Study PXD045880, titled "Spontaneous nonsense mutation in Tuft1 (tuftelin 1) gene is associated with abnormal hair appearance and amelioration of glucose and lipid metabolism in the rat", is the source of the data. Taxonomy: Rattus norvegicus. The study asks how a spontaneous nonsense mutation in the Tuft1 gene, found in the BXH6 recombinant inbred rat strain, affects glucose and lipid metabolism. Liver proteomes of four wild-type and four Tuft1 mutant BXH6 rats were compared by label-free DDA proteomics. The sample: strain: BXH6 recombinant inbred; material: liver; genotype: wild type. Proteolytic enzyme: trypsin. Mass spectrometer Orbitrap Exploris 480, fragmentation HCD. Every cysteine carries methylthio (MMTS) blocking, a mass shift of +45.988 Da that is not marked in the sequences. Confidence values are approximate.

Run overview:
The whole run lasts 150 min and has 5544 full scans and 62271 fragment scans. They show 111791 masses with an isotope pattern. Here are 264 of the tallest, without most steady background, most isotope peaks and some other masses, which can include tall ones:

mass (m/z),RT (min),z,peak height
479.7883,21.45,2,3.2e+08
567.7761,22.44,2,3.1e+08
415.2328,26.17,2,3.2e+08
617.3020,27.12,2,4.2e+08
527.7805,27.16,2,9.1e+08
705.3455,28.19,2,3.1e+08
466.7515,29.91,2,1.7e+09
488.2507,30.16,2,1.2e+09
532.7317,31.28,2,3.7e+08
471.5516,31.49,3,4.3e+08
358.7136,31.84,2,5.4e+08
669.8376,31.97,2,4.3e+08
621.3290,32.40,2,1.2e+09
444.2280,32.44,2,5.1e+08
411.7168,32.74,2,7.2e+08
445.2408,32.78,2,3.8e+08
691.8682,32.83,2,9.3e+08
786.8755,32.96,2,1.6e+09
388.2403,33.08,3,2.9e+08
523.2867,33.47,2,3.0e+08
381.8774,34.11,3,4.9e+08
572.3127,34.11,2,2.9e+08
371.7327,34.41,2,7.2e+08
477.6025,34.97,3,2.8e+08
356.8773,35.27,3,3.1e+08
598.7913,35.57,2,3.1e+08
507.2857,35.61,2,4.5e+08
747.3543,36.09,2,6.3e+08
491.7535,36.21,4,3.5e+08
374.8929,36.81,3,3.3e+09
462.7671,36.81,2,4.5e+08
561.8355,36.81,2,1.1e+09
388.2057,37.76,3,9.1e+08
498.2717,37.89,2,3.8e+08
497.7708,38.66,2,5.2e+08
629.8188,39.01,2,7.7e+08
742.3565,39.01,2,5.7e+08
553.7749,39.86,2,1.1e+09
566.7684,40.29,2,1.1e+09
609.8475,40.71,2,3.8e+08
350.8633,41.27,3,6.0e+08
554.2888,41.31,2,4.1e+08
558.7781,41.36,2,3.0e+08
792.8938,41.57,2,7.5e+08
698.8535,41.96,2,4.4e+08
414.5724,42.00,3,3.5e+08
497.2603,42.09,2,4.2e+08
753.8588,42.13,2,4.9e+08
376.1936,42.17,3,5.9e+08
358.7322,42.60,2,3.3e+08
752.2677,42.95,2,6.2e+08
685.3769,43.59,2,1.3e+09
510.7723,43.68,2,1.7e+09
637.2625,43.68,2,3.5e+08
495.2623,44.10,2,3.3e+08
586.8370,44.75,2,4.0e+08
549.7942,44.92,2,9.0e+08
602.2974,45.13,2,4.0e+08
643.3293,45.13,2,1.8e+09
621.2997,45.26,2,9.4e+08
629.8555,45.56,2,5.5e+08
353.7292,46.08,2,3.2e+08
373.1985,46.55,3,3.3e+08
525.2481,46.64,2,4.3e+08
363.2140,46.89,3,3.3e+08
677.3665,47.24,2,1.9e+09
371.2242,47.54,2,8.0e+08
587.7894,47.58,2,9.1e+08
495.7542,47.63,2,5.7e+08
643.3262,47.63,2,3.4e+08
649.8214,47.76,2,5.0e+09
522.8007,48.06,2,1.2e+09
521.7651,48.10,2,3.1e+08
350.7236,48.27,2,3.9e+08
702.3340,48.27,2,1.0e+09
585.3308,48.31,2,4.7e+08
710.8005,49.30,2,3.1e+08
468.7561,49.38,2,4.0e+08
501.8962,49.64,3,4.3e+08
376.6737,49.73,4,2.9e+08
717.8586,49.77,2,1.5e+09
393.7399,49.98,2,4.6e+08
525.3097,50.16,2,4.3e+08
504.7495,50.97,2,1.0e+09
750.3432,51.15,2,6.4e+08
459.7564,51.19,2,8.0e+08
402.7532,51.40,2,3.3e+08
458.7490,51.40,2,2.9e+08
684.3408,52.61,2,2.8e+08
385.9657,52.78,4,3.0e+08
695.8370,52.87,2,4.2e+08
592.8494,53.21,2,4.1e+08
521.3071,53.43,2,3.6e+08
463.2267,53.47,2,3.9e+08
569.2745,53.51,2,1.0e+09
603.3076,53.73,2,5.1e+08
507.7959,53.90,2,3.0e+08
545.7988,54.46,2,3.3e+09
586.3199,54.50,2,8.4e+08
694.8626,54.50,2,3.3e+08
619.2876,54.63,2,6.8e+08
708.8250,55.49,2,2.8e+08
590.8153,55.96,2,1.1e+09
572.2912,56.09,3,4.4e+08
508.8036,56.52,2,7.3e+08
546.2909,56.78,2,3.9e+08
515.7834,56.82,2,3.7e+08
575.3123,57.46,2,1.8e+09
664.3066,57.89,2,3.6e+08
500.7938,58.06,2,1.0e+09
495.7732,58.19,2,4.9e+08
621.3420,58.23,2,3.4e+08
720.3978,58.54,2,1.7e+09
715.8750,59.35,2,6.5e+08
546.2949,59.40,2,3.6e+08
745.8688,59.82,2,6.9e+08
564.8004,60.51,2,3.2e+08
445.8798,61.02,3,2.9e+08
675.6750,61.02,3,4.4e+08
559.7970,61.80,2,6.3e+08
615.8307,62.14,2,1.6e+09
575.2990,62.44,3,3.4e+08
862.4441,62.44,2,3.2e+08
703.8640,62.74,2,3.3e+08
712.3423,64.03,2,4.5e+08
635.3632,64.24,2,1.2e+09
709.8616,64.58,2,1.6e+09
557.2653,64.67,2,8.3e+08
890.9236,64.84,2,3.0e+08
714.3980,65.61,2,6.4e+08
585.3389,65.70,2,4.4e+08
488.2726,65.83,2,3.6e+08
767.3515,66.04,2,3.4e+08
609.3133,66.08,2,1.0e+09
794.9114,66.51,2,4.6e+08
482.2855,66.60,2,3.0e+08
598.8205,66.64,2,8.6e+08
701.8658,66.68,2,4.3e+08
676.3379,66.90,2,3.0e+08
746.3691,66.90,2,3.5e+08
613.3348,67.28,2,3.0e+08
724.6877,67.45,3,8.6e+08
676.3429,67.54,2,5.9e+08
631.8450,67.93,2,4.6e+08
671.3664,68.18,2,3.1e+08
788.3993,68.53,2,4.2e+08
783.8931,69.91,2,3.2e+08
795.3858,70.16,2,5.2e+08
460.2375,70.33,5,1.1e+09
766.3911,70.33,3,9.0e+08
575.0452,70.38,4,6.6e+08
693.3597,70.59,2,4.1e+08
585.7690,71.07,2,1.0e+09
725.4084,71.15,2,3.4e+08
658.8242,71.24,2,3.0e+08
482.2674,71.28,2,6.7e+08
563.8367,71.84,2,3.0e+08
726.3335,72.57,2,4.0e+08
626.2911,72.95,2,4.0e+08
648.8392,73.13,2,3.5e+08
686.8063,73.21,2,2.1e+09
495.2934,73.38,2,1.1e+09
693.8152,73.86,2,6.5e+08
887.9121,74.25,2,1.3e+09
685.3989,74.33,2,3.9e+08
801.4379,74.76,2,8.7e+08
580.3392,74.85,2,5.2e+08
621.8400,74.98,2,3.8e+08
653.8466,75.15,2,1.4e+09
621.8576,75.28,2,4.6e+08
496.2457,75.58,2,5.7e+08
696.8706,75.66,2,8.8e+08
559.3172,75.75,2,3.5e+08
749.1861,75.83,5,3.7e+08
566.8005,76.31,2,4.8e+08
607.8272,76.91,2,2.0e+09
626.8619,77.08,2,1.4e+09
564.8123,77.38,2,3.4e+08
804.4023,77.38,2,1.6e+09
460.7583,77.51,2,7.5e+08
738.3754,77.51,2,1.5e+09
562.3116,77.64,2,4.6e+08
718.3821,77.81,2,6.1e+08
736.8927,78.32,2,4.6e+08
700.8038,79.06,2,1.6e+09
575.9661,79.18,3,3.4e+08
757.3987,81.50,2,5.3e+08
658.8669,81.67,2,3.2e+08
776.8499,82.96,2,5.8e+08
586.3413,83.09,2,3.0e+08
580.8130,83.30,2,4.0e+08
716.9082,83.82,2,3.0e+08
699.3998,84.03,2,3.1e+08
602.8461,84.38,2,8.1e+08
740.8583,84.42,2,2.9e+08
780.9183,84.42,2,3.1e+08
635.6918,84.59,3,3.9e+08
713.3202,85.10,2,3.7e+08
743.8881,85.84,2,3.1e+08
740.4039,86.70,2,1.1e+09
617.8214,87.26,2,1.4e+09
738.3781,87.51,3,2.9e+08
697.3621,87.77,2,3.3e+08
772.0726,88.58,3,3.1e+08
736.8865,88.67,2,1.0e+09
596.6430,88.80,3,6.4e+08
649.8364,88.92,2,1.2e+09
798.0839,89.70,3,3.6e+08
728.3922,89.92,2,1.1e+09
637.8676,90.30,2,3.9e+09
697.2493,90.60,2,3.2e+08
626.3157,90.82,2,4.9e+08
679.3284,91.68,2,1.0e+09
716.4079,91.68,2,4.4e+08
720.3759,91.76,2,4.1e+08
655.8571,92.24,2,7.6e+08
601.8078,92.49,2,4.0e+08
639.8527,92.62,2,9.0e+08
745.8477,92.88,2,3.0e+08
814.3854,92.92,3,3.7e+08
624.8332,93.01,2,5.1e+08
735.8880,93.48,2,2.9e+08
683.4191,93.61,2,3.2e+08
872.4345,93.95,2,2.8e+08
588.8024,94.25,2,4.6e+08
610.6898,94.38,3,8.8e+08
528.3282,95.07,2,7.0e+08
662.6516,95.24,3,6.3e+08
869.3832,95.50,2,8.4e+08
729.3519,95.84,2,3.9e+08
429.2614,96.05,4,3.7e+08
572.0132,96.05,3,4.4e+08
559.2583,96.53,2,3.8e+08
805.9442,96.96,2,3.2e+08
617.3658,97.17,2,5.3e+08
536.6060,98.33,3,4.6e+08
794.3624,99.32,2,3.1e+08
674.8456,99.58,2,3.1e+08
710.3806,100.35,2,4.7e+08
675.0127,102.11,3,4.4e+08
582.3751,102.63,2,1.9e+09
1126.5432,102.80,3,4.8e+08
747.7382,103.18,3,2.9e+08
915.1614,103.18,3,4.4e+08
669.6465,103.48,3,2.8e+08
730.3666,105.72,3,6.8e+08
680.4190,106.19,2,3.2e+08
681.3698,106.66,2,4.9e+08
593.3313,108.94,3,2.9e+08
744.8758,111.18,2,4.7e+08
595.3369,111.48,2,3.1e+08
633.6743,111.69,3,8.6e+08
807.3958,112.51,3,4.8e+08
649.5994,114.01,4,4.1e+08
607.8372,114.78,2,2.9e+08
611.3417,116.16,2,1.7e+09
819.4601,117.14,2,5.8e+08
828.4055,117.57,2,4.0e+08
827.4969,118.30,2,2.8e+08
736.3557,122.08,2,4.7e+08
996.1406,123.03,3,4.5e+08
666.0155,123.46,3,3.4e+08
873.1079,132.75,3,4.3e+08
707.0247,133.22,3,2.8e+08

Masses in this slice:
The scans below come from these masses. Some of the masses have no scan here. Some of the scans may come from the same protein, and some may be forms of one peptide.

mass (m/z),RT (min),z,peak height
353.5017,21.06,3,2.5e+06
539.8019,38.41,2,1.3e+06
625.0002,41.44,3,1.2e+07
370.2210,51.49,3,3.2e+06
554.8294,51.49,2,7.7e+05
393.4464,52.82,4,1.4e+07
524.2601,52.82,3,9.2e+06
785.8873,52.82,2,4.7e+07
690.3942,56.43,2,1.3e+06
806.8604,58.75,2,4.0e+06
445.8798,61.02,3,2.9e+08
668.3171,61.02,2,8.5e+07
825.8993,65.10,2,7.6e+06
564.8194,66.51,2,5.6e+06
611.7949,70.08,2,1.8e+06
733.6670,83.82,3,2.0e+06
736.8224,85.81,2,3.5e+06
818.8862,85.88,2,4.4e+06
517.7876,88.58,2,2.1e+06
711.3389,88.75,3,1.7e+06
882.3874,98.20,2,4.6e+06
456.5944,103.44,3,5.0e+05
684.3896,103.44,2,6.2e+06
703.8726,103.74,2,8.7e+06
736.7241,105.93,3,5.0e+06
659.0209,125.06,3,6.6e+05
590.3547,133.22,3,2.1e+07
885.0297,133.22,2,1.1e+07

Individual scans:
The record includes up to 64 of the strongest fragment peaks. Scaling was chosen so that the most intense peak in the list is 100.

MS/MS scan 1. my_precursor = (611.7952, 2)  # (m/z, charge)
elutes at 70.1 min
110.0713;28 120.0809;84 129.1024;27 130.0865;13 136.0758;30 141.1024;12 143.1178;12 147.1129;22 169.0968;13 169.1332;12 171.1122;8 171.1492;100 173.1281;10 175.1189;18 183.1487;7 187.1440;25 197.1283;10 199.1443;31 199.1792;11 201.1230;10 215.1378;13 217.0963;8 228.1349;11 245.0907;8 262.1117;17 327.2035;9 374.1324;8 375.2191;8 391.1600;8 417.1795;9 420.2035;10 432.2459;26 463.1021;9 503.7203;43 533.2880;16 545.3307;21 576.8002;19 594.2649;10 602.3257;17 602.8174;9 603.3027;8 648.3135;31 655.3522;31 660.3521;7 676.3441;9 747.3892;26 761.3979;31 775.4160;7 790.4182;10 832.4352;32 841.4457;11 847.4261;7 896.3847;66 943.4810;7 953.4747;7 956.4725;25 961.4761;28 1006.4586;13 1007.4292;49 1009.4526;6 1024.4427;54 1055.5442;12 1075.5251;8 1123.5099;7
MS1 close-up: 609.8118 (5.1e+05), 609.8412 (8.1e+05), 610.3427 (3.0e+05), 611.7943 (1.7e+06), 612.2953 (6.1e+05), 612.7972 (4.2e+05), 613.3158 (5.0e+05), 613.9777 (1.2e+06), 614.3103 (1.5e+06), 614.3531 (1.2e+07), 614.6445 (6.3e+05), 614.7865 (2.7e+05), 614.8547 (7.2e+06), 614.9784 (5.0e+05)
Possible sequences:
1. VVQCSDLGLDK: secure, 99%
From: Decorin (Dcn, Q01129)
Ion assignments:
  147.1129 y1
  432.2459 y4
  545.3307 y5
  660.3521 y6
  747.3892 y7
  896.3847 y8
  1024.4427 y9
  1123.5099 y10
  199.1443 b2
  327.2035 b3
  129.1024 y1-H2O
  130.0865 y1-NH3
  503.7203 y9-H2O^2
  171.1492 a2

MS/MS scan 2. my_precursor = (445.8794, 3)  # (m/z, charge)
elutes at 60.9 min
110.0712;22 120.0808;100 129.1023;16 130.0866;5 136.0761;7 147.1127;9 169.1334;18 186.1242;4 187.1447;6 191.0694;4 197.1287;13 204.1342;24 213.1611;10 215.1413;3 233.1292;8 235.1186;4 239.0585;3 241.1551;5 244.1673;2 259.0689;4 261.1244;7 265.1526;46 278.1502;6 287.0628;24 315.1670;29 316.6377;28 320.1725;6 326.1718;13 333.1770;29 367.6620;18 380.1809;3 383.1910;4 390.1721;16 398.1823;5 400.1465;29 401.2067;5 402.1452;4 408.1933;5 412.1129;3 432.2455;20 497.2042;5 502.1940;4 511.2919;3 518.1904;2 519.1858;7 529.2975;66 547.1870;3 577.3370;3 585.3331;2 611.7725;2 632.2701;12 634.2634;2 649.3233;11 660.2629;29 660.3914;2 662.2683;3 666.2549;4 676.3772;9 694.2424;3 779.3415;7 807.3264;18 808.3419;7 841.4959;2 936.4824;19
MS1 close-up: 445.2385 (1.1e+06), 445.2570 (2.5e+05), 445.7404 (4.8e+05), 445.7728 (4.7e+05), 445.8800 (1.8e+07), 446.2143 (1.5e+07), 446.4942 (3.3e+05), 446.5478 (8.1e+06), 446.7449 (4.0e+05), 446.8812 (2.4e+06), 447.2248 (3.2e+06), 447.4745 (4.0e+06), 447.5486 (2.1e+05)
Possible sequences:
1. LCHPYFPVEGK: secure, 99%
From: Bile acid-CoA:amino acid N-acyltransferase (Baat, Q63276)
Ion assignments:
  147.1127 y1
  204.1342 y2
  333.1770 y3
  432.2455 y4
  529.2975 y5
  265.1526 y5^2
  936.4824 y8
  611.7725 y10^2
  400.1465 b3
  497.2042 b4
  660.2629 b5
  807.3264 b6
  129.1023 y1-H2O
  130.0866 y1-NH3
  186.1242 y2-H2O
  315.1670 y3-H2O
  511.2919 y5-H2O
  632.2701 a5
  779.3415 a6
  169.1334 internal PV-CO
  197.1287 internal PV
  233.1292 internal PY-CO
  235.1186 internal HP
  259.0689 internal CH-CO
  261.1244 internal PY
  287.0628 internal CH
  326.1718 internal PVE
  383.1910 internal PVEG
  398.1823 internal HPY
  408.1933 internal PYF
  110.0712 imm. H
  120.0808 imm. F
  136.0761 imm. Y

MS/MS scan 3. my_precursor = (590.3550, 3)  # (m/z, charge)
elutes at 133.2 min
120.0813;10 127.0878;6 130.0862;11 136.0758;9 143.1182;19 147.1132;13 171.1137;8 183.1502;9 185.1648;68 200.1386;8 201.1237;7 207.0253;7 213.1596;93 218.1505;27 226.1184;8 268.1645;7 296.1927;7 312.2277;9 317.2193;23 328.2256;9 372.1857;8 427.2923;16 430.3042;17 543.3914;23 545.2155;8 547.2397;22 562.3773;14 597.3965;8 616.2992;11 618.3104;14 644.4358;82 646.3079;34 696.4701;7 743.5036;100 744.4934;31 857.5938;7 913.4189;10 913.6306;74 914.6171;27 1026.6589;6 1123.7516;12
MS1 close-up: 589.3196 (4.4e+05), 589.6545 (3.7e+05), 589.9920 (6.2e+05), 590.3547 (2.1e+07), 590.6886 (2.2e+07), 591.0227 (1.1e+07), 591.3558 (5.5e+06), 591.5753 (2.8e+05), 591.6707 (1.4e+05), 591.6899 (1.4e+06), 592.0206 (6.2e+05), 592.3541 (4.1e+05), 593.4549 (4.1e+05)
Possible sequences:
1. VLVCGAGPIGIVTLLVAK: secure, 99%
From: Sorbitol dehydrogenase (Sord, P27867)
Ion assignments:
  147.1132 y1
  218.1505 y2
  317.2193 y3
  430.3042 y4
  543.3914 y5
  644.4358 y6
  743.5036 y7
  1123.7516 y11
  562.3773 y11^2
  213.1596 b2
  312.2277 b3
  646.3079 b7
  130.0862 y1-NH3
  200.1386 y2-H2O
  201.1237 y2-NH3
  185.1648 a2
  618.3104 a7
  143.1182 internal IG-CO
  171.1137 internal IG
  207.0253 internal CG
  226.1184 internal AGP
  268.1645 internal GPI
  328.2256 internal TLL
  427.2923 internal IVTL

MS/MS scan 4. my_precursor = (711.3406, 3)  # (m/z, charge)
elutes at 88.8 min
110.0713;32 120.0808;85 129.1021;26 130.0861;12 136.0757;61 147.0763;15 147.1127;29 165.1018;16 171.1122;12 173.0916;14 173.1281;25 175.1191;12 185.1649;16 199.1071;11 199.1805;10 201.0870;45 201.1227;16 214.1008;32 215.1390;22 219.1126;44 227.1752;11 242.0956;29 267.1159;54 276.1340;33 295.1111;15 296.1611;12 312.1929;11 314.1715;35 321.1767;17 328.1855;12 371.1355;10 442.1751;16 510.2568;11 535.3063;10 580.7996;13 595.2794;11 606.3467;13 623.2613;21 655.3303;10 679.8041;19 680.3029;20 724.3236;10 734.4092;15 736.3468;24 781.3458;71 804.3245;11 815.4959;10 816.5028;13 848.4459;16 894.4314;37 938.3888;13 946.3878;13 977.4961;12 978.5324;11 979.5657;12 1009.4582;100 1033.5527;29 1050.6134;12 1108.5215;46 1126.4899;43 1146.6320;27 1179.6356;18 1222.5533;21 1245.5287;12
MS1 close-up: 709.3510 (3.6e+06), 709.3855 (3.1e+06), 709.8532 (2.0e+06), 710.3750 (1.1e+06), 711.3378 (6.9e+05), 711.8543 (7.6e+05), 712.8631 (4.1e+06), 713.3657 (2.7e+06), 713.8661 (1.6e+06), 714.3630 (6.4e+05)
Possible sequences:
1. CSPTLLLLNGQAACHSAQGR: probable, 90%
From: Coatomer subunit epsilon (Cope, A6KA59)
Ion assignments:
  175.1191 y1
  655.3303 y6
  804.3245 y7
  946.3878 y9
  1245.5287 y12
  623.2613 y12^2
  679.8041 y13^2
  736.3468 y14^2
  110.0713 imm. H
  680.3029 y13^2+i
Likely co-fragmented peptide: EALVDLGEEFSGR [z=2] - b2 201.0870, b3 314.1715, y5 595.2794, y6 724.3236, y7 781.3458, y8 894.4314, y9 1009.4582, y10 1108.5215

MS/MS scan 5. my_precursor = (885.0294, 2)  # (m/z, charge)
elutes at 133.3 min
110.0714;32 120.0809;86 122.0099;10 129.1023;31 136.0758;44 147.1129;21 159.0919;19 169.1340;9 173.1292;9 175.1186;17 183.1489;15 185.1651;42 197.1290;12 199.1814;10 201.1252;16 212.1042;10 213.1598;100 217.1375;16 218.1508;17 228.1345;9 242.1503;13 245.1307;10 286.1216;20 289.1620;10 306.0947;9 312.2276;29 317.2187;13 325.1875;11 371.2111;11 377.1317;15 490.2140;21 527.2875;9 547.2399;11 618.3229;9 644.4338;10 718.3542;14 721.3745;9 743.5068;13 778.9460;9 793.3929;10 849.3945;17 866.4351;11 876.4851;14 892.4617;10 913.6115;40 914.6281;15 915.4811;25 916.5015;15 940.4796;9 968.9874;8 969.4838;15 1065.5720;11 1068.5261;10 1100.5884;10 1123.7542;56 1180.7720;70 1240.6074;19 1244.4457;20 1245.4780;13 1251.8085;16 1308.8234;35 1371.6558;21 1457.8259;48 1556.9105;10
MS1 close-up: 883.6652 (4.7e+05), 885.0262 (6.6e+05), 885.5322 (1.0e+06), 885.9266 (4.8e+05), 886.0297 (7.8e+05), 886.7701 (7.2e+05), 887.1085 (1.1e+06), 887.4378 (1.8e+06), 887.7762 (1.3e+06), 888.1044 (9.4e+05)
Same neutral mass as scan 3, at another charge and at about the same time. Shared peaks include that scan's b2, b3, y1, y2, y3, y6, y7 and y11.
Possible sequences:
1. VLVCGAGPIGIVTLLVAK: secure, 99%
From: Sorbitol dehydrogenase (Sord, P27867)
Ion assignments:
  147.1129 y1
  218.1508 y2
  317.2187 y3
  644.4338 y6
  743.5068 y7
  913.6115 y9
  1123.7542 y11
  1180.7720 y12
  1251.8085 y13
  1308.8234 y14
  1457.8259 y15
  1556.9105 y16
  778.9460 y16^2
  213.1598 b2
  312.2276 b3
  129.1023 y1-H2O
  201.1252 y2-NH3
  185.1651 a2
  306.0947 internal VCG
  325.1875 internal GPIG
  377.1317 internal VCGA

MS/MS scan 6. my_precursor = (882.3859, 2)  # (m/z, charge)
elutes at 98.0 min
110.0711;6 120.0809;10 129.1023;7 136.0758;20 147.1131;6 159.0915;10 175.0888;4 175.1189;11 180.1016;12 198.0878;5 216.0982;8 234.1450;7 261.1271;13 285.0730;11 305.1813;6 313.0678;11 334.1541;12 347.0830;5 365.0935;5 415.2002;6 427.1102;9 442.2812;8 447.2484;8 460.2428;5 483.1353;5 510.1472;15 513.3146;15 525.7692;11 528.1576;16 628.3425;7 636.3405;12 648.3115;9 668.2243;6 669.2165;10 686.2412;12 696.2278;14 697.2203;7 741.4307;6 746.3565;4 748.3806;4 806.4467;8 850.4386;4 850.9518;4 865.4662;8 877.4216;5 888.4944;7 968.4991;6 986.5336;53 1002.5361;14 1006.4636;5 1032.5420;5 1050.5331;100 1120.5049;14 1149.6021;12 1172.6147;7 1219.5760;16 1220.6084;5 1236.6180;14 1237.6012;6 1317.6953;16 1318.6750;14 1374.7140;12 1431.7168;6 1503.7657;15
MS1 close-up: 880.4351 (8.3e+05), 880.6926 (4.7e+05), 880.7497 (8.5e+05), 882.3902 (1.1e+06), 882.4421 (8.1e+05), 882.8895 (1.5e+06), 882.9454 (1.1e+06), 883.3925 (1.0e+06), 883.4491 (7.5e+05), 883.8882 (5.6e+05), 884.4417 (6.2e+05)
Possible sequences:
1. YCNTWPM(ox)AVSMLASK: secure, 99%
From: Sorbitol dehydrogenase (Sord, P27867)
Ion assignments:
  147.1131 y1
  234.1450 y2
  305.1813 y3
  636.3405 y6
  806.4467 y8
  1050.5331 y10
  525.7692 y10^2
  1236.6180 y11
  313.0678 b2
  427.1102 b3
  528.1576 b4
  129.1023 y1-H2O
  986.5336 y10-CH4SO
  1172.6147 y11-CH4SO
  1219.5760 y11-NH3
  510.1472 b4-H2O
  696.2278 b5-H2O
  697.2203 b5-NH3
  285.0730 a2
  198.0878 internal NT-H2O
  216.0982 internal NT
  347.0830 internal CNT-H2O
  365.0935 internal CNT
  415.2002 internal PM(ox)AV
  136.0758 imm. Y
  159.0915 imm. W

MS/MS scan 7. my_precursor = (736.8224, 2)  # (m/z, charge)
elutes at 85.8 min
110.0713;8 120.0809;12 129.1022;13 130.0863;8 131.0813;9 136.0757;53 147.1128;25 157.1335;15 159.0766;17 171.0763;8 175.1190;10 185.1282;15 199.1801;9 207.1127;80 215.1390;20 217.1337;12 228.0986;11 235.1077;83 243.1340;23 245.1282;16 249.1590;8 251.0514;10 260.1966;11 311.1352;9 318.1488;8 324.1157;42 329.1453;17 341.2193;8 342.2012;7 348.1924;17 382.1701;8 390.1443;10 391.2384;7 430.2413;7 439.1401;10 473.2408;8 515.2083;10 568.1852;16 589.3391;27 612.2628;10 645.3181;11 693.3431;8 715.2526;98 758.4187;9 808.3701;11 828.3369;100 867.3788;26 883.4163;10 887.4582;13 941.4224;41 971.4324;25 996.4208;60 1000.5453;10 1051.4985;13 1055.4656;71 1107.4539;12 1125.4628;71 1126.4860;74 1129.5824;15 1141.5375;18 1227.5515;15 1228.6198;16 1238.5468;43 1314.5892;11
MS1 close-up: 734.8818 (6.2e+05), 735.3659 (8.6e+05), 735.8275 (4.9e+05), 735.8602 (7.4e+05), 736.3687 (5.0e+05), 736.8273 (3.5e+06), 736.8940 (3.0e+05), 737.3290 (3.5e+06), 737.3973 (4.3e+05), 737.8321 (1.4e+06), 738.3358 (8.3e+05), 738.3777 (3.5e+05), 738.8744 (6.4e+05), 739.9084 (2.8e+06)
Possible sequences:
1. ASSTANLIFEDCR: probable, 90%
From: Short-chain specific acyl-CoA dehydrogenase, mitochondrial (Acads, P15651)
Ion assignments:
  175.1190 y1
  324.1157 y2
  439.1401 y3
  568.1852 y4
  715.2526 y5
  828.3369 y6
  941.4224 y7
  1055.4656 y8
  1227.5515 y10
  1314.5892 y11
  159.0766 b2
  645.3181 b7
  228.0986 b3-H2O
  329.1453 b4-H2O
  515.2083 b6-NH3
  887.4582 b9-H2O
  131.0813 a2
  341.2193 internal NLI
  120.0809 imm. F

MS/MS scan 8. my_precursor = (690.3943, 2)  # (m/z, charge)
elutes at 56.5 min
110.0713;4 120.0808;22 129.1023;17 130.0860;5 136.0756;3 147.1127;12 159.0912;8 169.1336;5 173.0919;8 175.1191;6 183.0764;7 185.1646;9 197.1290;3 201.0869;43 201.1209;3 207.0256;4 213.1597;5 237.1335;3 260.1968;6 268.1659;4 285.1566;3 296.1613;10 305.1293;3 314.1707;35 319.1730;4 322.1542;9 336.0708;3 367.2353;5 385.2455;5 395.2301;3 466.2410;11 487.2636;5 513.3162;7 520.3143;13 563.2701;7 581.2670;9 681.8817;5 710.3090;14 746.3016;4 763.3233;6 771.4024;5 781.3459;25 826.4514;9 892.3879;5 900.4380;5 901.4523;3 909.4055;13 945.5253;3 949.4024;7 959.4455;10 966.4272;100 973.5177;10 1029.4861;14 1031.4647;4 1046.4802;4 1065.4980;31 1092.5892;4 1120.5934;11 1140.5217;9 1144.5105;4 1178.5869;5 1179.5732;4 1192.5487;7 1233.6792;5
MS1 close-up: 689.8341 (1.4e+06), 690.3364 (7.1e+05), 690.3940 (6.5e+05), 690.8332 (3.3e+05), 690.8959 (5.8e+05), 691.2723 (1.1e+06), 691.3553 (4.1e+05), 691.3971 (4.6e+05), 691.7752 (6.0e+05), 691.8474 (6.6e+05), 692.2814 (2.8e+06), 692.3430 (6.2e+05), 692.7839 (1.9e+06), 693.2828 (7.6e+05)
Possible sequences:
1. RQVVAGTNFFIK: probable, 90%
From: Cystatin-B (Cstb, P01041)
Ion assignments:
  147.1127 y1
  260.1968 y2
  826.4514 b8
  973.5177 b9
  487.2636 b9^2
  1120.5934 b10
  1233.6792 b11
  129.1023 y1-H2O
  130.0860 y1-NH3
  945.5253 a9
  1092.5892 a10
  681.8817 p-NH3^2
  120.0808 imm. F
Likely co-fragmented peptide: EALVGQAEDFSGR [z=2] - y1 175.1191, b2 201.0869, b3 314.1707, y3 319.1730, y4 466.2410, y5 581.2670, y6 710.3090, y7 781.3459, y8 909.4055, y9 966.4272, y10 1065.4980, y11 1178.5869

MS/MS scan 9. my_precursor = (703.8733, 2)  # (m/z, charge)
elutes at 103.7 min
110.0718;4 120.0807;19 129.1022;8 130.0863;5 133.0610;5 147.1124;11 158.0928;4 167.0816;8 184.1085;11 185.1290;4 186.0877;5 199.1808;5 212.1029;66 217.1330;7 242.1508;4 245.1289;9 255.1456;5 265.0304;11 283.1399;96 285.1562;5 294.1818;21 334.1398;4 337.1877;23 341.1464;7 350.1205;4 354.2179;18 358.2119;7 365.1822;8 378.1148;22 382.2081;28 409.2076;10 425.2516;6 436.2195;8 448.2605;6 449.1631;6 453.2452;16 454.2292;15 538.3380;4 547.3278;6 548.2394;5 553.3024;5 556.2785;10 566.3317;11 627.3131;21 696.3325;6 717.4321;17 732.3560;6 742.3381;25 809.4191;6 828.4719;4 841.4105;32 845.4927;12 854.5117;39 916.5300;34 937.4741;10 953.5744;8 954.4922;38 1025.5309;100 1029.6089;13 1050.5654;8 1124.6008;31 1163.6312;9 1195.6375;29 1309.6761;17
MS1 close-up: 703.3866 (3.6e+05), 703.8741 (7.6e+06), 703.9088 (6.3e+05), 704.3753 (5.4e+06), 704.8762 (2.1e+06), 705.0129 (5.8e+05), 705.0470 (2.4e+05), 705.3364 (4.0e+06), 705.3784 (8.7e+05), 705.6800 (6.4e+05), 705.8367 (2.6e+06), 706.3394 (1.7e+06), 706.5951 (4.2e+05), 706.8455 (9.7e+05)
Possible sequences:
1. CDIIAQGIVMAVK: probable, 90%
From: Succinate--CoA ligase [ADP-forming] subunit beta, mitochondrial (Sucla2, A0A8I6A1U8)
Ion assignments:
  147.1124 y1
  448.2605 y4
  547.3278 y5
  717.4321 y7
  845.4927 y8
  916.5300 y9
  1029.6089 y10
  265.0304 b2
  378.1148 b3
  129.1022 y1-H2O
  130.0863 y1-NH3
  828.4719 y8-NH3
  350.1205 a3
Likely co-fragmented peptide: PNAVALVDAFDFK [z=2] - b2 212.1029, b3 283.1399, y2 294.1818, b4 382.2081, y3 409.2076, b5 453.2452, y4 556.2785, b6 566.3317, y5 627.3131, y6 742.3381, y7 841.4105, y8 954.4922, y9 1025.5309, y10 1124.6008, y11 1195.6375, y12 1309.6761

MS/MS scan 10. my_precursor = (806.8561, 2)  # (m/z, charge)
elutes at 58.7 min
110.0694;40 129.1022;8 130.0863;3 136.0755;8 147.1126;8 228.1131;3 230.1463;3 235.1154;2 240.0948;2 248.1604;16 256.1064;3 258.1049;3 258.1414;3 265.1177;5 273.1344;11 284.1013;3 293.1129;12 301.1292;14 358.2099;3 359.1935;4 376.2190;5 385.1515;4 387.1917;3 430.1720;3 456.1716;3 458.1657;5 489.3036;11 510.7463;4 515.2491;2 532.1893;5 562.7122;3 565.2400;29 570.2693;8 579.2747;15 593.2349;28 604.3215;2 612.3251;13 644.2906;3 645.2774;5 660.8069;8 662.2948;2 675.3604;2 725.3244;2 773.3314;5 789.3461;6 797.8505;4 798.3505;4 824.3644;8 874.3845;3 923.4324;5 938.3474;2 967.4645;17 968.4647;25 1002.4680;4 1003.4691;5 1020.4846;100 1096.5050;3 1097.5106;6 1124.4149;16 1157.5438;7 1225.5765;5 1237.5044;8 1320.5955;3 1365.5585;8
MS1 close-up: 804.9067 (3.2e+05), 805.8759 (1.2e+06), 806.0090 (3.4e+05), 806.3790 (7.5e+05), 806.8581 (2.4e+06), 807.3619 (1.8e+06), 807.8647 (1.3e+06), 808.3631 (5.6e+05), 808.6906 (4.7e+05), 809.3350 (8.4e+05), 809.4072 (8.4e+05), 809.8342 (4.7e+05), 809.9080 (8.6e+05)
Possible sequences:
1. YEYHPVCADLQTK: probable, 90%
From: Coiled-coil-helix-coiled-coil-helix domain containing 3 (Chchd3, A0A8I6AD55)
Ion assignments:
  147.1126 y1
  248.1604 y2
  376.2190 y3
  489.3036 y4
  675.3604 y6
  824.3644 y7
  923.4324 y8
  1020.4846 y9
  510.7463 y9^2
  1157.5438 y10
  579.2747 y10^2
  1320.5955 y11
  660.8069 y11^2
  725.3244 y12^2
  293.1129 b2
  456.1716 b3
  593.2349 b4
  938.3474 b7
  1124.4149 b9
  562.7122 b9^2
  1237.5044 b10
  1365.5585 b11
  129.1022 y1-H2O
  130.0863 y1-NH3
  358.2099 y3-H2O
  359.1935 y3-NH3
  1002.4680 y9-H2O
  570.2693 y10-H2O^2
  265.1177 a2
  565.2400 a4
  797.8505 p-H2O^2
  798.3505 p-NH3^2
  273.1344 internal YH-CO
  301.1292 internal YH
  430.1720 internal EYH
  532.1893 internal PVCAD
  645.2774 internal PVCADL
  110.0694 imm. H
  136.0755 imm. Y
  1003.4691 y9-H2O+i

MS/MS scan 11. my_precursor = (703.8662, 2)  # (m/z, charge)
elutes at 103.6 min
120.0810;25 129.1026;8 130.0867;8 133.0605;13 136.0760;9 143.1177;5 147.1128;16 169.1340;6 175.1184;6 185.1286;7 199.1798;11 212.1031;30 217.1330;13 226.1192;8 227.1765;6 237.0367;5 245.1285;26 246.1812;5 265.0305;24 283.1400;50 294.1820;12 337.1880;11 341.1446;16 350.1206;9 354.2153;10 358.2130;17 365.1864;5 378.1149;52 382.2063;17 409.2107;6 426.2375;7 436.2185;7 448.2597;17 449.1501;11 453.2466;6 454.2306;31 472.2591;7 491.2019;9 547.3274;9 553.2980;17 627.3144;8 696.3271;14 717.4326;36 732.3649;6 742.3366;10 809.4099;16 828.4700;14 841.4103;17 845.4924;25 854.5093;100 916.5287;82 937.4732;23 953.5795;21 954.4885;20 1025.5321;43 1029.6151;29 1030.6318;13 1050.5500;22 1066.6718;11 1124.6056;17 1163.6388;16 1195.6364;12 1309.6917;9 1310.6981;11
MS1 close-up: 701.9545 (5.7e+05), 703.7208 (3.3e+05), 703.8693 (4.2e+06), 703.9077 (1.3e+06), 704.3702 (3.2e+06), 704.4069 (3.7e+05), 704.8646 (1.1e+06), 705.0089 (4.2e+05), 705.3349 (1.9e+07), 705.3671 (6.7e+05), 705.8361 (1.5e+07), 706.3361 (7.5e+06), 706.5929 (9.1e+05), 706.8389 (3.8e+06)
Same precursor as scan 9 and at about the same time. Shared peaks include that scan's b3, y1, y4, y5, y7, y8, y9 and y10.
Possible sequences:
1. CDIIAQGIVMAVK: secure, 99%
From: Succinate--CoA ligase [ADP-forming] subunit beta, mitochondrial (Sucla2, A0A8I6A1U8)
Ion assignments:
  147.1128 y1
  246.1812 y2
  448.2597 y4
  547.3274 y5
  717.4326 y7
  845.4924 y8
  916.5287 y9
  1029.6151 y10
  265.0305 b2
  378.1149 b3
  491.2019 b4
  129.1026 y1-H2O
  130.0867 y1-NH3
  828.4700 y8-NH3
  237.0367 a2
  350.1206 a3
Likely co-fragmented peptide: DPQLVPVLIDAAR [z=2] - y1 175.1184, b3 341.1446, b4 454.2306, b5 553.2980, y8 854.5093, y9 953.5795

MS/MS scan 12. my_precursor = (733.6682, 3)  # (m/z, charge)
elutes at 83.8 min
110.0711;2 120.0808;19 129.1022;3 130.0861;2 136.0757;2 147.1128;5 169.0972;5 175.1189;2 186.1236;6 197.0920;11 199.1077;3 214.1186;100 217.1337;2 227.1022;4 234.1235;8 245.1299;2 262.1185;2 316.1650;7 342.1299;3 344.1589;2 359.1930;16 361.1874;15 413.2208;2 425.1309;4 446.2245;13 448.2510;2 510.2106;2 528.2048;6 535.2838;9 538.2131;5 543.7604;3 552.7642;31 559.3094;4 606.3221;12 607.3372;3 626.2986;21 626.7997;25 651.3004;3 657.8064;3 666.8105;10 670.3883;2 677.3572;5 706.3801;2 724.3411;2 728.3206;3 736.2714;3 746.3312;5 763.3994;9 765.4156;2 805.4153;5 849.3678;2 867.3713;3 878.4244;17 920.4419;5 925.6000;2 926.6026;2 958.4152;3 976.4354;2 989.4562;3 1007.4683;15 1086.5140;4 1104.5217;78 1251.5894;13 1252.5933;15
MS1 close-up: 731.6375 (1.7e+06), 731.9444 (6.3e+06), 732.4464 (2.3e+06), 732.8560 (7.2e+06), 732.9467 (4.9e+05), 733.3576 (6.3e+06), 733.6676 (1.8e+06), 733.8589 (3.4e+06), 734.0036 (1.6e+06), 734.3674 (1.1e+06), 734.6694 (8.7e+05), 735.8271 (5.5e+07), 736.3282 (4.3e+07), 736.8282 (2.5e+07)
Possible sequences:
1. IGCFALSEPGNGSDAGAASTTAR: secure, 99%
From: Short-chain specific acyl-CoA dehydrogenase, mitochondrial (Acads, P15651)
Ion assignments:
  175.1189 y1
  448.2510 y4
  535.2838 y5
  606.3221 y6
  677.3572 y7
  805.4153 y9
  920.4419 y10
  1007.4683 y11
  666.8105 y15^2
  538.2131 b5
  651.3004 b6
  867.3713 b8
  989.4562 y11-H2O
  657.8064 y15-H2O^2
  849.3678 b8-H2O
  120.0808 imm. F

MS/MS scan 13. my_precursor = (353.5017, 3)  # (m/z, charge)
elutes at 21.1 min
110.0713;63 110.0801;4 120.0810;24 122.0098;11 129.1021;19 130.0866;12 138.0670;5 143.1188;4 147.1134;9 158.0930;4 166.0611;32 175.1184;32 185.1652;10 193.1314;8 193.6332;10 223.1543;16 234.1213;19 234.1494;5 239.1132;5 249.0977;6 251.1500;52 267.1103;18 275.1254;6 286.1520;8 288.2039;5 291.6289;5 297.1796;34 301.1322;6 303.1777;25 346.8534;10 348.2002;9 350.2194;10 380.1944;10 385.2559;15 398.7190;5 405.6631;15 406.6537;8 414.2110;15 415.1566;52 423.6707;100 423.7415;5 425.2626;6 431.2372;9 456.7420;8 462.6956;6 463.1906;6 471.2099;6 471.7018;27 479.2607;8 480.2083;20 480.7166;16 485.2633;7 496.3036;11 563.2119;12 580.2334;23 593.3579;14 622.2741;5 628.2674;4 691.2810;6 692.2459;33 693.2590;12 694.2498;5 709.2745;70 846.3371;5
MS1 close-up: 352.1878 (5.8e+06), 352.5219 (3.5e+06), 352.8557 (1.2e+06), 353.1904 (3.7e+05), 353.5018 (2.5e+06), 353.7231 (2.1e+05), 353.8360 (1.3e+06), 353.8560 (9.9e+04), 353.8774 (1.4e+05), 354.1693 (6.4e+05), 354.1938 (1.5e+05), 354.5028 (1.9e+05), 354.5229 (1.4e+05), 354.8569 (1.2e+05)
Possible sequences:
1. VIHECQQR: secure, 99%
From: Cullin 2 (Cul2, D4A0H4)
Ion assignments:
  175.1184 y1
  303.1777 y2
  431.2372 y3
  580.2334 y4
  709.2745 y5
  846.3371 y6
  423.6707 y6^2
  480.2083 y7^2
  350.2194 b3
  479.2607 b4
  158.0930 y1-NH3
  286.1520 y2-NH3
  414.2110 y3-NH3
  563.2119 y4-NH3
  692.2459 y5-NH3
  415.1566 y6-NH3^2
  471.2099 y7-H2O^2
  471.7018 y7-NH3^2
  185.1652 a2
  223.1543 internal IH-CO
  239.1132 internal HE-CO
  249.0977 internal HE-H2O
  251.1500 internal IH
  267.1103 internal HE
  380.1944 internal IHE
  110.0713 imm. H

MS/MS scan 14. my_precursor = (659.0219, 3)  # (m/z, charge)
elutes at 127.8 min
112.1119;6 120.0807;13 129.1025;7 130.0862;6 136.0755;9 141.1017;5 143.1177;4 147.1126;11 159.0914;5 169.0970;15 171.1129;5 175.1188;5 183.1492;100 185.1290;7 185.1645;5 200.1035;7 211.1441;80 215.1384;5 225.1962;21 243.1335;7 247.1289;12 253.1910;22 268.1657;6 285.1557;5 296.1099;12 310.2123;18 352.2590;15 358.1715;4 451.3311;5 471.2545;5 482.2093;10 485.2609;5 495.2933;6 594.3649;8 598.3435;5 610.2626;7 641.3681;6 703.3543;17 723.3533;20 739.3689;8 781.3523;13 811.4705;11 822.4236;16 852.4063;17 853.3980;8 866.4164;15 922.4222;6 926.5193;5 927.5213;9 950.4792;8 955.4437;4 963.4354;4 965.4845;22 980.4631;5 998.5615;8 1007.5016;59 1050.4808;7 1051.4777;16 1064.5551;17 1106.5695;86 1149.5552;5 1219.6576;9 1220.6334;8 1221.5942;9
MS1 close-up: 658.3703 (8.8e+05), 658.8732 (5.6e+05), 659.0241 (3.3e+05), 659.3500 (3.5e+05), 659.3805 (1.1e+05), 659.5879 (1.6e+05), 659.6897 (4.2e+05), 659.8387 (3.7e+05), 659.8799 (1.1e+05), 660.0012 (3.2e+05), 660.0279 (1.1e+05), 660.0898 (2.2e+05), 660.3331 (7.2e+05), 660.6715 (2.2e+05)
Possible sequences:
1. IGIASQALGIAQASLDCAVK: secure, 99%
From: Short-chain specific acyl-CoA dehydrogenase, mitochondrial (Acads, P15651)
Ion assignments:
  147.1126 y1
  781.3523 y7
  852.4063 y8
  980.4631 y9
  1051.4777 y10
  1221.5942 y12
  703.3543 y14^2
  171.1129 b2
  641.3681 b7
  811.4705 b9
  129.1025 y1-H2O
  130.0862 y1-NH3
  963.4354 y9-NH3
  482.2093 y9-NH3^2
  143.1177 a2

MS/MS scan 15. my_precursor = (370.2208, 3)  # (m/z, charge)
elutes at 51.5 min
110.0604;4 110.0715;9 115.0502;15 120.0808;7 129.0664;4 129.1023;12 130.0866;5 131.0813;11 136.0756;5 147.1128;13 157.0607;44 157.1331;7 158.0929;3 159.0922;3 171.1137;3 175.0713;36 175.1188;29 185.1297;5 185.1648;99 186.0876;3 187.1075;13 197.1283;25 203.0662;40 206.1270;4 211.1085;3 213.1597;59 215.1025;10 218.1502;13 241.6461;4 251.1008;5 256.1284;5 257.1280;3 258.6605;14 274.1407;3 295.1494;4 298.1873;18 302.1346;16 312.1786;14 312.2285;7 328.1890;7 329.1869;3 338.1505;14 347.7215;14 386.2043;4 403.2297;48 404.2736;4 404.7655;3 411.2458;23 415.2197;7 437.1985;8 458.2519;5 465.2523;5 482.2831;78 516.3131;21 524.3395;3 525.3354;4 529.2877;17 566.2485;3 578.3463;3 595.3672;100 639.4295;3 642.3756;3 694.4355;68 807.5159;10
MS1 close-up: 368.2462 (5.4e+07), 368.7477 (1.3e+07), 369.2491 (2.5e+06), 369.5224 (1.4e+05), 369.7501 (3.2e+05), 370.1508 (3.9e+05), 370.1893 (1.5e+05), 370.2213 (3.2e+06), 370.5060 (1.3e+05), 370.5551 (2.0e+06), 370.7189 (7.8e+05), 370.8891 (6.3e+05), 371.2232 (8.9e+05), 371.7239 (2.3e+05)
Possible sequences:
1. SDVIVLAVHR: secure, 99%
From: Metalloreductase STEAP4 (Steap4, Q4V8K1)
Ion assignments:
  175.1188 y1
  312.1786 y2
  411.2458 y3
  206.1270 y3^2
  482.2831 y4
  241.6461 y4^2
  595.3672 y5
  298.1873 y5^2
  694.4355 y6
  347.7215 y6^2
  807.5159 y7
  203.0662 b2
  302.1346 b3
  415.2197 b4
  158.0929 y1-NH3
  295.1494 y2-NH3
  465.2523 y4-NH3
  578.3463 y5-NH3
  175.0713 a2
  274.1407 a3
  157.1331 internal LA-CO
  171.1137 internal AV
  185.1297 internal LA
  185.1648 internal VI-CO
  187.1075 internal DV-CO
  213.1597 internal VI
  215.1025 internal DV
  312.2285 internal VIV
  328.1890 internal DVI
  110.0715 imm. H

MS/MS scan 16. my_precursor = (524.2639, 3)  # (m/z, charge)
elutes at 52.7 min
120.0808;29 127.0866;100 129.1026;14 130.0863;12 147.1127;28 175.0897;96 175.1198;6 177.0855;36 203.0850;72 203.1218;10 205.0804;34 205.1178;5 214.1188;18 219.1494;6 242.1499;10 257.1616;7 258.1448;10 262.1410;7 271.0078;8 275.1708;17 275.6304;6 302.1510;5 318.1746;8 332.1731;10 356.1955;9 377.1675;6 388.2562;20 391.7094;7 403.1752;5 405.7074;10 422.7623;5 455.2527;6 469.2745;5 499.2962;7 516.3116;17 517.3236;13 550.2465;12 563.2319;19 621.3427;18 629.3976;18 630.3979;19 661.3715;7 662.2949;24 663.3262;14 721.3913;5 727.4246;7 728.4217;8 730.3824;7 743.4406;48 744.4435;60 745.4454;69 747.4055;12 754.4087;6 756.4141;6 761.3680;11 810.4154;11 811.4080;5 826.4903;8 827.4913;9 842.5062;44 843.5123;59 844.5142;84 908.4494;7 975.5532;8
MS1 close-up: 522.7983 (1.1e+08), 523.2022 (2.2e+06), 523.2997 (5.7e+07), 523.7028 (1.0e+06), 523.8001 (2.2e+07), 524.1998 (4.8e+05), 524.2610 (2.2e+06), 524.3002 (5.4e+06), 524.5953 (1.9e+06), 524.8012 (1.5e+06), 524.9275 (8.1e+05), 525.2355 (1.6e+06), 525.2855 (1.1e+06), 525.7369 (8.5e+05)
Possible sequences:
1. AHGHFLFVVGEDDK: secure, 99%
From: Bile acid-CoA:amino acid N-acyltransferase (Baat, Q63276)
Ion assignments:
  147.1127 y1
  262.1410 y2
  377.1675 y3
  563.2319 y5
  662.2949 y6
  761.3680 y7
  908.4494 y8
  550.2465 b5
  275.6304 b5^2
  332.1731 b6^2
  810.4154 b7
  405.7074 b7^2
  129.1026 y1-H2O
  130.0863 y1-NH3
  120.0808 imm. F

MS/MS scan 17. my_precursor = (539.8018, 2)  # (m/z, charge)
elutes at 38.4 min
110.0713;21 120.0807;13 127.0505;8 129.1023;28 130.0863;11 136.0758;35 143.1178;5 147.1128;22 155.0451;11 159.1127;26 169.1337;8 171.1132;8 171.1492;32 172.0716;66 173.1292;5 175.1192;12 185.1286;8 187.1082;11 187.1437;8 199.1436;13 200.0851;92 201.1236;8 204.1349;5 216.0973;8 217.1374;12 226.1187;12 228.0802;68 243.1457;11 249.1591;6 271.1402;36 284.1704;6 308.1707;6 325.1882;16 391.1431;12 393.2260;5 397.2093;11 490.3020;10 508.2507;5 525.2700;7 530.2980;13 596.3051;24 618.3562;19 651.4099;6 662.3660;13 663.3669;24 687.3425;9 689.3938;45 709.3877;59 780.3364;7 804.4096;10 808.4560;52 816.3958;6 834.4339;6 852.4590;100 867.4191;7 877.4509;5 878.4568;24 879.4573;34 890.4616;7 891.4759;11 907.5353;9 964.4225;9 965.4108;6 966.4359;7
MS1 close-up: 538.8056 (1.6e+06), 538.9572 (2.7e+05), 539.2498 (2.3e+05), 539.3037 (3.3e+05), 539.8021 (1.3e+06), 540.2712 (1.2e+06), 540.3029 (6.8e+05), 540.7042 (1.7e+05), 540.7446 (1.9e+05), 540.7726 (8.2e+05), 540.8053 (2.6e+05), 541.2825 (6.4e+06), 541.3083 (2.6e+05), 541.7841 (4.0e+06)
Possible sequences:
1. GNVVLAQSYK: secure, 99%
From: Similar to aldo-keto reductase family 1, member C12 (Predicted) (Akr1c19, A6JLP3)
Ion assignments:
  147.1128 y1
  397.2093 y3
  525.2700 y4
  596.3051 y5
  709.3877 y6
  808.4560 y7
  172.0716 b2
  271.1402 b3
  129.1023 y1-H2O
  130.0863 y1-NH3
  155.0451 b2-NH3
  243.1457 a3
  136.0758 imm. Y

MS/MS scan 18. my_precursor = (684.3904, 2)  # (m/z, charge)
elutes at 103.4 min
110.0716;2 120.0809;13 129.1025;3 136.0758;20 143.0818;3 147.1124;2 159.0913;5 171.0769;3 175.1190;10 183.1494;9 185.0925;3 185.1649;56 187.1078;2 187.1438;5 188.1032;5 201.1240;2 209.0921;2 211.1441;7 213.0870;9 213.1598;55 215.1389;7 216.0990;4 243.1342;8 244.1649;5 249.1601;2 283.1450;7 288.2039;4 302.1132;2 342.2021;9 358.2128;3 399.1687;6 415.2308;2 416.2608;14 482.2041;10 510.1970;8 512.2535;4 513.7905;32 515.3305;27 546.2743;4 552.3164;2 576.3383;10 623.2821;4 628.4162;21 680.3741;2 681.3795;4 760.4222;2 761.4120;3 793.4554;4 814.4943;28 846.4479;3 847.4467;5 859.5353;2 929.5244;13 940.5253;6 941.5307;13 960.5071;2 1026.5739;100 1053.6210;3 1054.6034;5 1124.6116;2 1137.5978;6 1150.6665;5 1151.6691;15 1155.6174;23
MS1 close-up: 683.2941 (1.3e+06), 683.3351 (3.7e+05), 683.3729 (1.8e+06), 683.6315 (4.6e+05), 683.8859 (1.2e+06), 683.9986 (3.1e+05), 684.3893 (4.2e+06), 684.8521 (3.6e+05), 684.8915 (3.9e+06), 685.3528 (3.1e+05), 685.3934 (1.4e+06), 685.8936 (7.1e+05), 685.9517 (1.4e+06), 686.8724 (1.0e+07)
Possible sequences:
1. VLEPDWLVQLR: secure, 99%
From: Protein transport protein Sec16B (Sec16b, Q75N33)
Ion assignments:
  175.1190 y1
  288.2039 y2
  416.2608 y3
  515.3305 y4
  628.4162 y5
  814.4943 y6
  929.5244 y7
  1026.5739 y8
  513.7905 y8^2
  1155.6174 y9
  213.1598 b2
  342.2021 b3
  1137.5978 y9-H2O
  185.1649 a2
  185.0925 internal PD-CO
  213.0870 internal PD
  215.1389 internal LE-CO
  243.1342 internal LE
  302.1132 internal DW
  399.1687 internal PDW
  512.2535 internal PDWL
  159.0913 imm. W

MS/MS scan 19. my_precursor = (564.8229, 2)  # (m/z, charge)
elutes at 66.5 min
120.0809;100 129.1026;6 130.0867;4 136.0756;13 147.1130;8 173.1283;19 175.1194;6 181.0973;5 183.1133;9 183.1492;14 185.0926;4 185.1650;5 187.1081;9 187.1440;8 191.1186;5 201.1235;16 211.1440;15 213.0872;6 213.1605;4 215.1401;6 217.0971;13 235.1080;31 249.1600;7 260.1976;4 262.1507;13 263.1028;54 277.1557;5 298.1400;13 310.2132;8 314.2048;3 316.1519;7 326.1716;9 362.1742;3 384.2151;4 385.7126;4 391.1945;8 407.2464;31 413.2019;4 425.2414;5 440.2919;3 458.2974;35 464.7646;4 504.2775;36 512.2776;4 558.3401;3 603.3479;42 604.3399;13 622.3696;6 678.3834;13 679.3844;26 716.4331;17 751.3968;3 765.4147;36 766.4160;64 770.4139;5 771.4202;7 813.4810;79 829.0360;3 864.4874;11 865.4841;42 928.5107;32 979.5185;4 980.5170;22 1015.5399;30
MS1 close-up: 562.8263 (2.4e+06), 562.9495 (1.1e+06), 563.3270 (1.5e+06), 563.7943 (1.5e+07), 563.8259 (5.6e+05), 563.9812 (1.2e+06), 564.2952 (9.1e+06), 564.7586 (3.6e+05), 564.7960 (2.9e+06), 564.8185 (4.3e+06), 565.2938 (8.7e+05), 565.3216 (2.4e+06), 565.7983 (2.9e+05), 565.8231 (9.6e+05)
Possible sequences:
1. LSDPLVLESR: probable, 90%
From: Protein transport protein Sec16B (Sec16b, Q75N33)
Ion assignments:
  175.1194 y1
  262.1507 y2
  391.1945 y3
  504.2775 y4
  603.3479 y5
  716.4331 y6
  813.4810 y7
  407.2464 y7^2
  928.5107 y8
  464.7646 y8^2
  1015.5399 y9
  201.1235 b2
  316.1519 b3
  413.2019 b4
  183.1133 b2-H2O
  298.1400 b3-H2O
  173.1283 a2
  310.2132 internal PLV
  326.1716 internal DPL
  425.2414 internal DPLV
Likely co-fragmented peptide: FDVSGYPTIK [z=2] - y1 147.1130, y2 260.1976, b2 263.1028, b3 362.1742, y4 458.2974, y6 678.3834, y7 765.4147, y8 864.4874

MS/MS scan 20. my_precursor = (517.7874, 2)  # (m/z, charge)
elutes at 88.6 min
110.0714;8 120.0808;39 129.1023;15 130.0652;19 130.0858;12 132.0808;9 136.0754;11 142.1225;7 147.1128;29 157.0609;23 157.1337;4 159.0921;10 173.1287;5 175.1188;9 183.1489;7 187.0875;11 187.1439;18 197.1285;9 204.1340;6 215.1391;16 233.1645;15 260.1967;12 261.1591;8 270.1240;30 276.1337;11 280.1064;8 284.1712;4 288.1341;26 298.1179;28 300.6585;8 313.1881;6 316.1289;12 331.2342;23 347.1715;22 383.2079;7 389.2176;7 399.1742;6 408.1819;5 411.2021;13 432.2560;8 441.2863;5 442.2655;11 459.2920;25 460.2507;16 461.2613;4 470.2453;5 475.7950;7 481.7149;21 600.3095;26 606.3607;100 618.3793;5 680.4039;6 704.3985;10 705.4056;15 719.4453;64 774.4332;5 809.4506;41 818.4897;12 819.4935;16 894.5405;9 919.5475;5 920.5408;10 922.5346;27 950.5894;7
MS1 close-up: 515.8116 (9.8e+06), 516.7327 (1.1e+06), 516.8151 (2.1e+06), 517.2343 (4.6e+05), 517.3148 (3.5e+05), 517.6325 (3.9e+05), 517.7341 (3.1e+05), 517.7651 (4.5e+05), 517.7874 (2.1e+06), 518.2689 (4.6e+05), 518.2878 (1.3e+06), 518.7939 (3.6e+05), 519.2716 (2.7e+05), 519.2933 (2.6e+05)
Possible sequences:
1. EWIFQAIK: secure, 99%
From: Serine protease hepsin (Hpn, Q05511)
Ion assignments:
  147.1128 y1
  260.1967 y2
  331.2342 y3
  459.2920 y4
  606.3607 y5
  719.4453 y6
  316.1289 b2
  129.1023 y1-H2O
  130.0858 y1-NH3
  442.2655 y4-NH3
  298.1179 b2-H2O
  411.2021 b3-H2O
  288.1341 a2
  233.1645 internal IF-CO
  261.1591 internal IF
  276.1337 internal FQ
  313.1881 internal QAI
  347.1715 internal FQA
  389.2176 internal IFQ
  120.0808 imm. F
  159.0921 imm. W

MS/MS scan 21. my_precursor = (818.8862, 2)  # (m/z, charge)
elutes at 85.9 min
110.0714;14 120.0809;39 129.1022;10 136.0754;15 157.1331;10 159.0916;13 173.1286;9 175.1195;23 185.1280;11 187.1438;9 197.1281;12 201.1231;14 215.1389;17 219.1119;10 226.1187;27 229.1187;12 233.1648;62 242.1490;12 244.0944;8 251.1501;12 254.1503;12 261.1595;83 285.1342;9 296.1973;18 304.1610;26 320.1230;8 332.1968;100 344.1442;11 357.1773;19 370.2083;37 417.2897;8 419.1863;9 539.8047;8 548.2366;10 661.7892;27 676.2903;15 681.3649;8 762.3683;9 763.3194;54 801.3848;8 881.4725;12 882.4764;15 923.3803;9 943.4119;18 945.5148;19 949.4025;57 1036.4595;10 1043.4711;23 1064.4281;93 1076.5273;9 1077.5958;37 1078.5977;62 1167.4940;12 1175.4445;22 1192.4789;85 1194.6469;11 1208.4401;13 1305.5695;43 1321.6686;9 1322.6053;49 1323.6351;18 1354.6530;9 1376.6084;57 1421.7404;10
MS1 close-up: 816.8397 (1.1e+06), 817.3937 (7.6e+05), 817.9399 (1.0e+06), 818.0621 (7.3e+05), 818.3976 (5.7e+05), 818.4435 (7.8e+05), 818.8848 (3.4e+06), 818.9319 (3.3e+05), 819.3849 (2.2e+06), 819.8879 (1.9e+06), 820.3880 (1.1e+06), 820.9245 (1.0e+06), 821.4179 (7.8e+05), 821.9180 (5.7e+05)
Possible sequences:
1. IFALQDWSQEDER: secure, 99%
From: Succinate--CoA ligase [ADP-forming] subunit beta, mitochondrial (Sucla2, A0A8I6A1U8)
Ion assignments:
  175.1195 y1
  304.1610 y2
  419.1863 y3
  548.2366 y4
  676.2903 y5
  763.3194 y6
  949.4025 y7
  1064.4281 y8
  1192.4789 y9
  1305.5695 y10
  1376.6084 y11
  261.1595 b2
  332.1968 b3
  233.1648 a2
  157.1331 internal AL-CO
  185.1280 internal AL
  219.1119 internal FA
  242.1490 internal LQ
  244.0944 internal QD
  357.1773 internal LQD
  120.0809 imm. F
  159.0916 imm. W

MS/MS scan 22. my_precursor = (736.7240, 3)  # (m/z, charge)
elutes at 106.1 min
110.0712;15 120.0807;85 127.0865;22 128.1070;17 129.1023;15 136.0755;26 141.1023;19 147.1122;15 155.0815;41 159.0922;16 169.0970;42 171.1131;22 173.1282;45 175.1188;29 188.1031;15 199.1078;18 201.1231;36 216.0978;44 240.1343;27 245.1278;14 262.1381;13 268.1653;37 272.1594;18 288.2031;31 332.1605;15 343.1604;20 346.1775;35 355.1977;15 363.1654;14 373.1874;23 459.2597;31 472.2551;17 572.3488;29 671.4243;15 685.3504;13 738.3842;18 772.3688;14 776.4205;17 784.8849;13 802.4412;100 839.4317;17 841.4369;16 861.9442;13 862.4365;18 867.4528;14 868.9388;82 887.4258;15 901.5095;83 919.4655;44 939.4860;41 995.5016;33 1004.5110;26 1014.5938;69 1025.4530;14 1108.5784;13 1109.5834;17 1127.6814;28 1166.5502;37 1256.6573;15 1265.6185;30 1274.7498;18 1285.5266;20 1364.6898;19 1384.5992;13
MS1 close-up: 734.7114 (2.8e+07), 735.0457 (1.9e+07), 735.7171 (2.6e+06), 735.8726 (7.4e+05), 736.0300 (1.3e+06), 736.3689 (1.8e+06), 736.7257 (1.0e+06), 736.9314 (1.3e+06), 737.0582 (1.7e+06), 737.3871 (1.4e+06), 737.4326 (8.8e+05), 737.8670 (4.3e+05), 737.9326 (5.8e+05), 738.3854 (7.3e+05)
Possible sequences:
1. VTGLTPFQVVCLQASLKDDK: probable, 90%
From: Bile acid-CoA:amino acid N-acyltransferase (Baat, Q63276)
Ion assignments:
  147.1122 y1
  262.1381 y2
  776.4205 y7
  1166.5502 y10
  1265.6185 y11
  1364.6898 y12
  868.9388 y15^2
  919.4655 y16^2
  1004.5110 y18^2
  201.1231 b2
  129.1023 y1-H2O
  995.5016 y18-H2O^2
  240.1343 b3-H2O
  173.1282 a2
  272.1594 internal TGL
  346.1775 internal TPF
  373.1874 internal PFQ
  459.2597 internal LTPF
  472.2551 internal PFQV
  120.0807 imm. F

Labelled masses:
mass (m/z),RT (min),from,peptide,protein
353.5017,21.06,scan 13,VIHECQQR,Cul2
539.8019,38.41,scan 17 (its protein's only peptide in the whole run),GNVVLAQSYK,Akr1c19 (rests on one peptide)
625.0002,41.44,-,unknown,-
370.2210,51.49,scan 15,SDVIVLAVHR,Steap4
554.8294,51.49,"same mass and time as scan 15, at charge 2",SDVIVLAVHR,Steap4
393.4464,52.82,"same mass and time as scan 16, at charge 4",AHGHFLFVVGEDDK,Baat
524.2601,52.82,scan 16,AHGHFLFVVGEDDK,Baat
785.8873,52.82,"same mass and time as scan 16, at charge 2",AHGHFLFVVGEDDK,Baat
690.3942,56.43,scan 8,RQVVAGTNFFIK,Cstb
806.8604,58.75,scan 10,YEYHPVCADLQTK,Chchd3
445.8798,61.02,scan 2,LCHPYFPVEGK,Baat
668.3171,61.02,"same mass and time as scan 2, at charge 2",LCHPYFPVEGK,Baat
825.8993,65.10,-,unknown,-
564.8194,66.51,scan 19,LSDPLVLESR,Sec16b
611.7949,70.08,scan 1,VVQCSDLGLDK,Dcn
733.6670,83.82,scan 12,IGCFALSEPGNGSDAGAASTTAR,Acads
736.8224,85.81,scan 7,ASSTANLIFEDCR,Acads
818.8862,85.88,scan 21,IFALQDWSQEDER,Sucla2
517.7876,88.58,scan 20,EWIFQAIK,Hpn
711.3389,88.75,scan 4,CSPTLLLLNGQAACHSAQGR,Cope
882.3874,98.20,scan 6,YCNTWPM(ox)AVSMLASK,Sord
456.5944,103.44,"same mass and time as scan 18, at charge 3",VLEPDWLVQLR,Sec16b
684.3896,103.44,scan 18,VLEPDWLVQLR,Sec16b
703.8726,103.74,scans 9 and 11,CDIIAQGIVMAVK,Sucla2
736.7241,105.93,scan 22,VTGLTPFQVVCLQASLKDDK,Baat
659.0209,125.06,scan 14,IGIASQALGIAQASLDCAVK,Acads
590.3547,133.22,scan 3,VLVCGAGPIGIVTLLVAK,Sord
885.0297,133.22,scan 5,VLVCGAGPIGIVTLLVAK,Sord

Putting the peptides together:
- Scans 2, 16 and 22: 3 peptides of Bile acid-CoA:amino acid N-acyltransferase (Baat, Q63276). These scans cover residues 21-40, 107-117 and 316-329 of its 420 residues.
- Scans 3, 5 and 6: 2 peptides of Sorbitol dehydrogenase (Sord, P27867). These scans cover residues 176-193 and 300-314 of its 357 residues.
- Scans 7, 12 and 14: 3 peptides of Short-chain specific acyl-CoA dehydrogenase, mitochondrial (Acads, P15651). These scans cover residues 149-171, 235-247 and 273-292 of its 412 residues.
- Scans 9, 11 and 21: 2 peptides of Succinate--CoA ligase [ADP-forming] subunit beta, mitochondrial (Sucla2, A0A8I6A1U8). These scans cover residues 276-288 and 372-384 of its 451 residues.
- Scans 18 and 19: 2 peptides of Protein transport protein Sec16B (Sec16b, Q75N33). These scans cover residues 673-682 and 687-697 of its 1057 residues.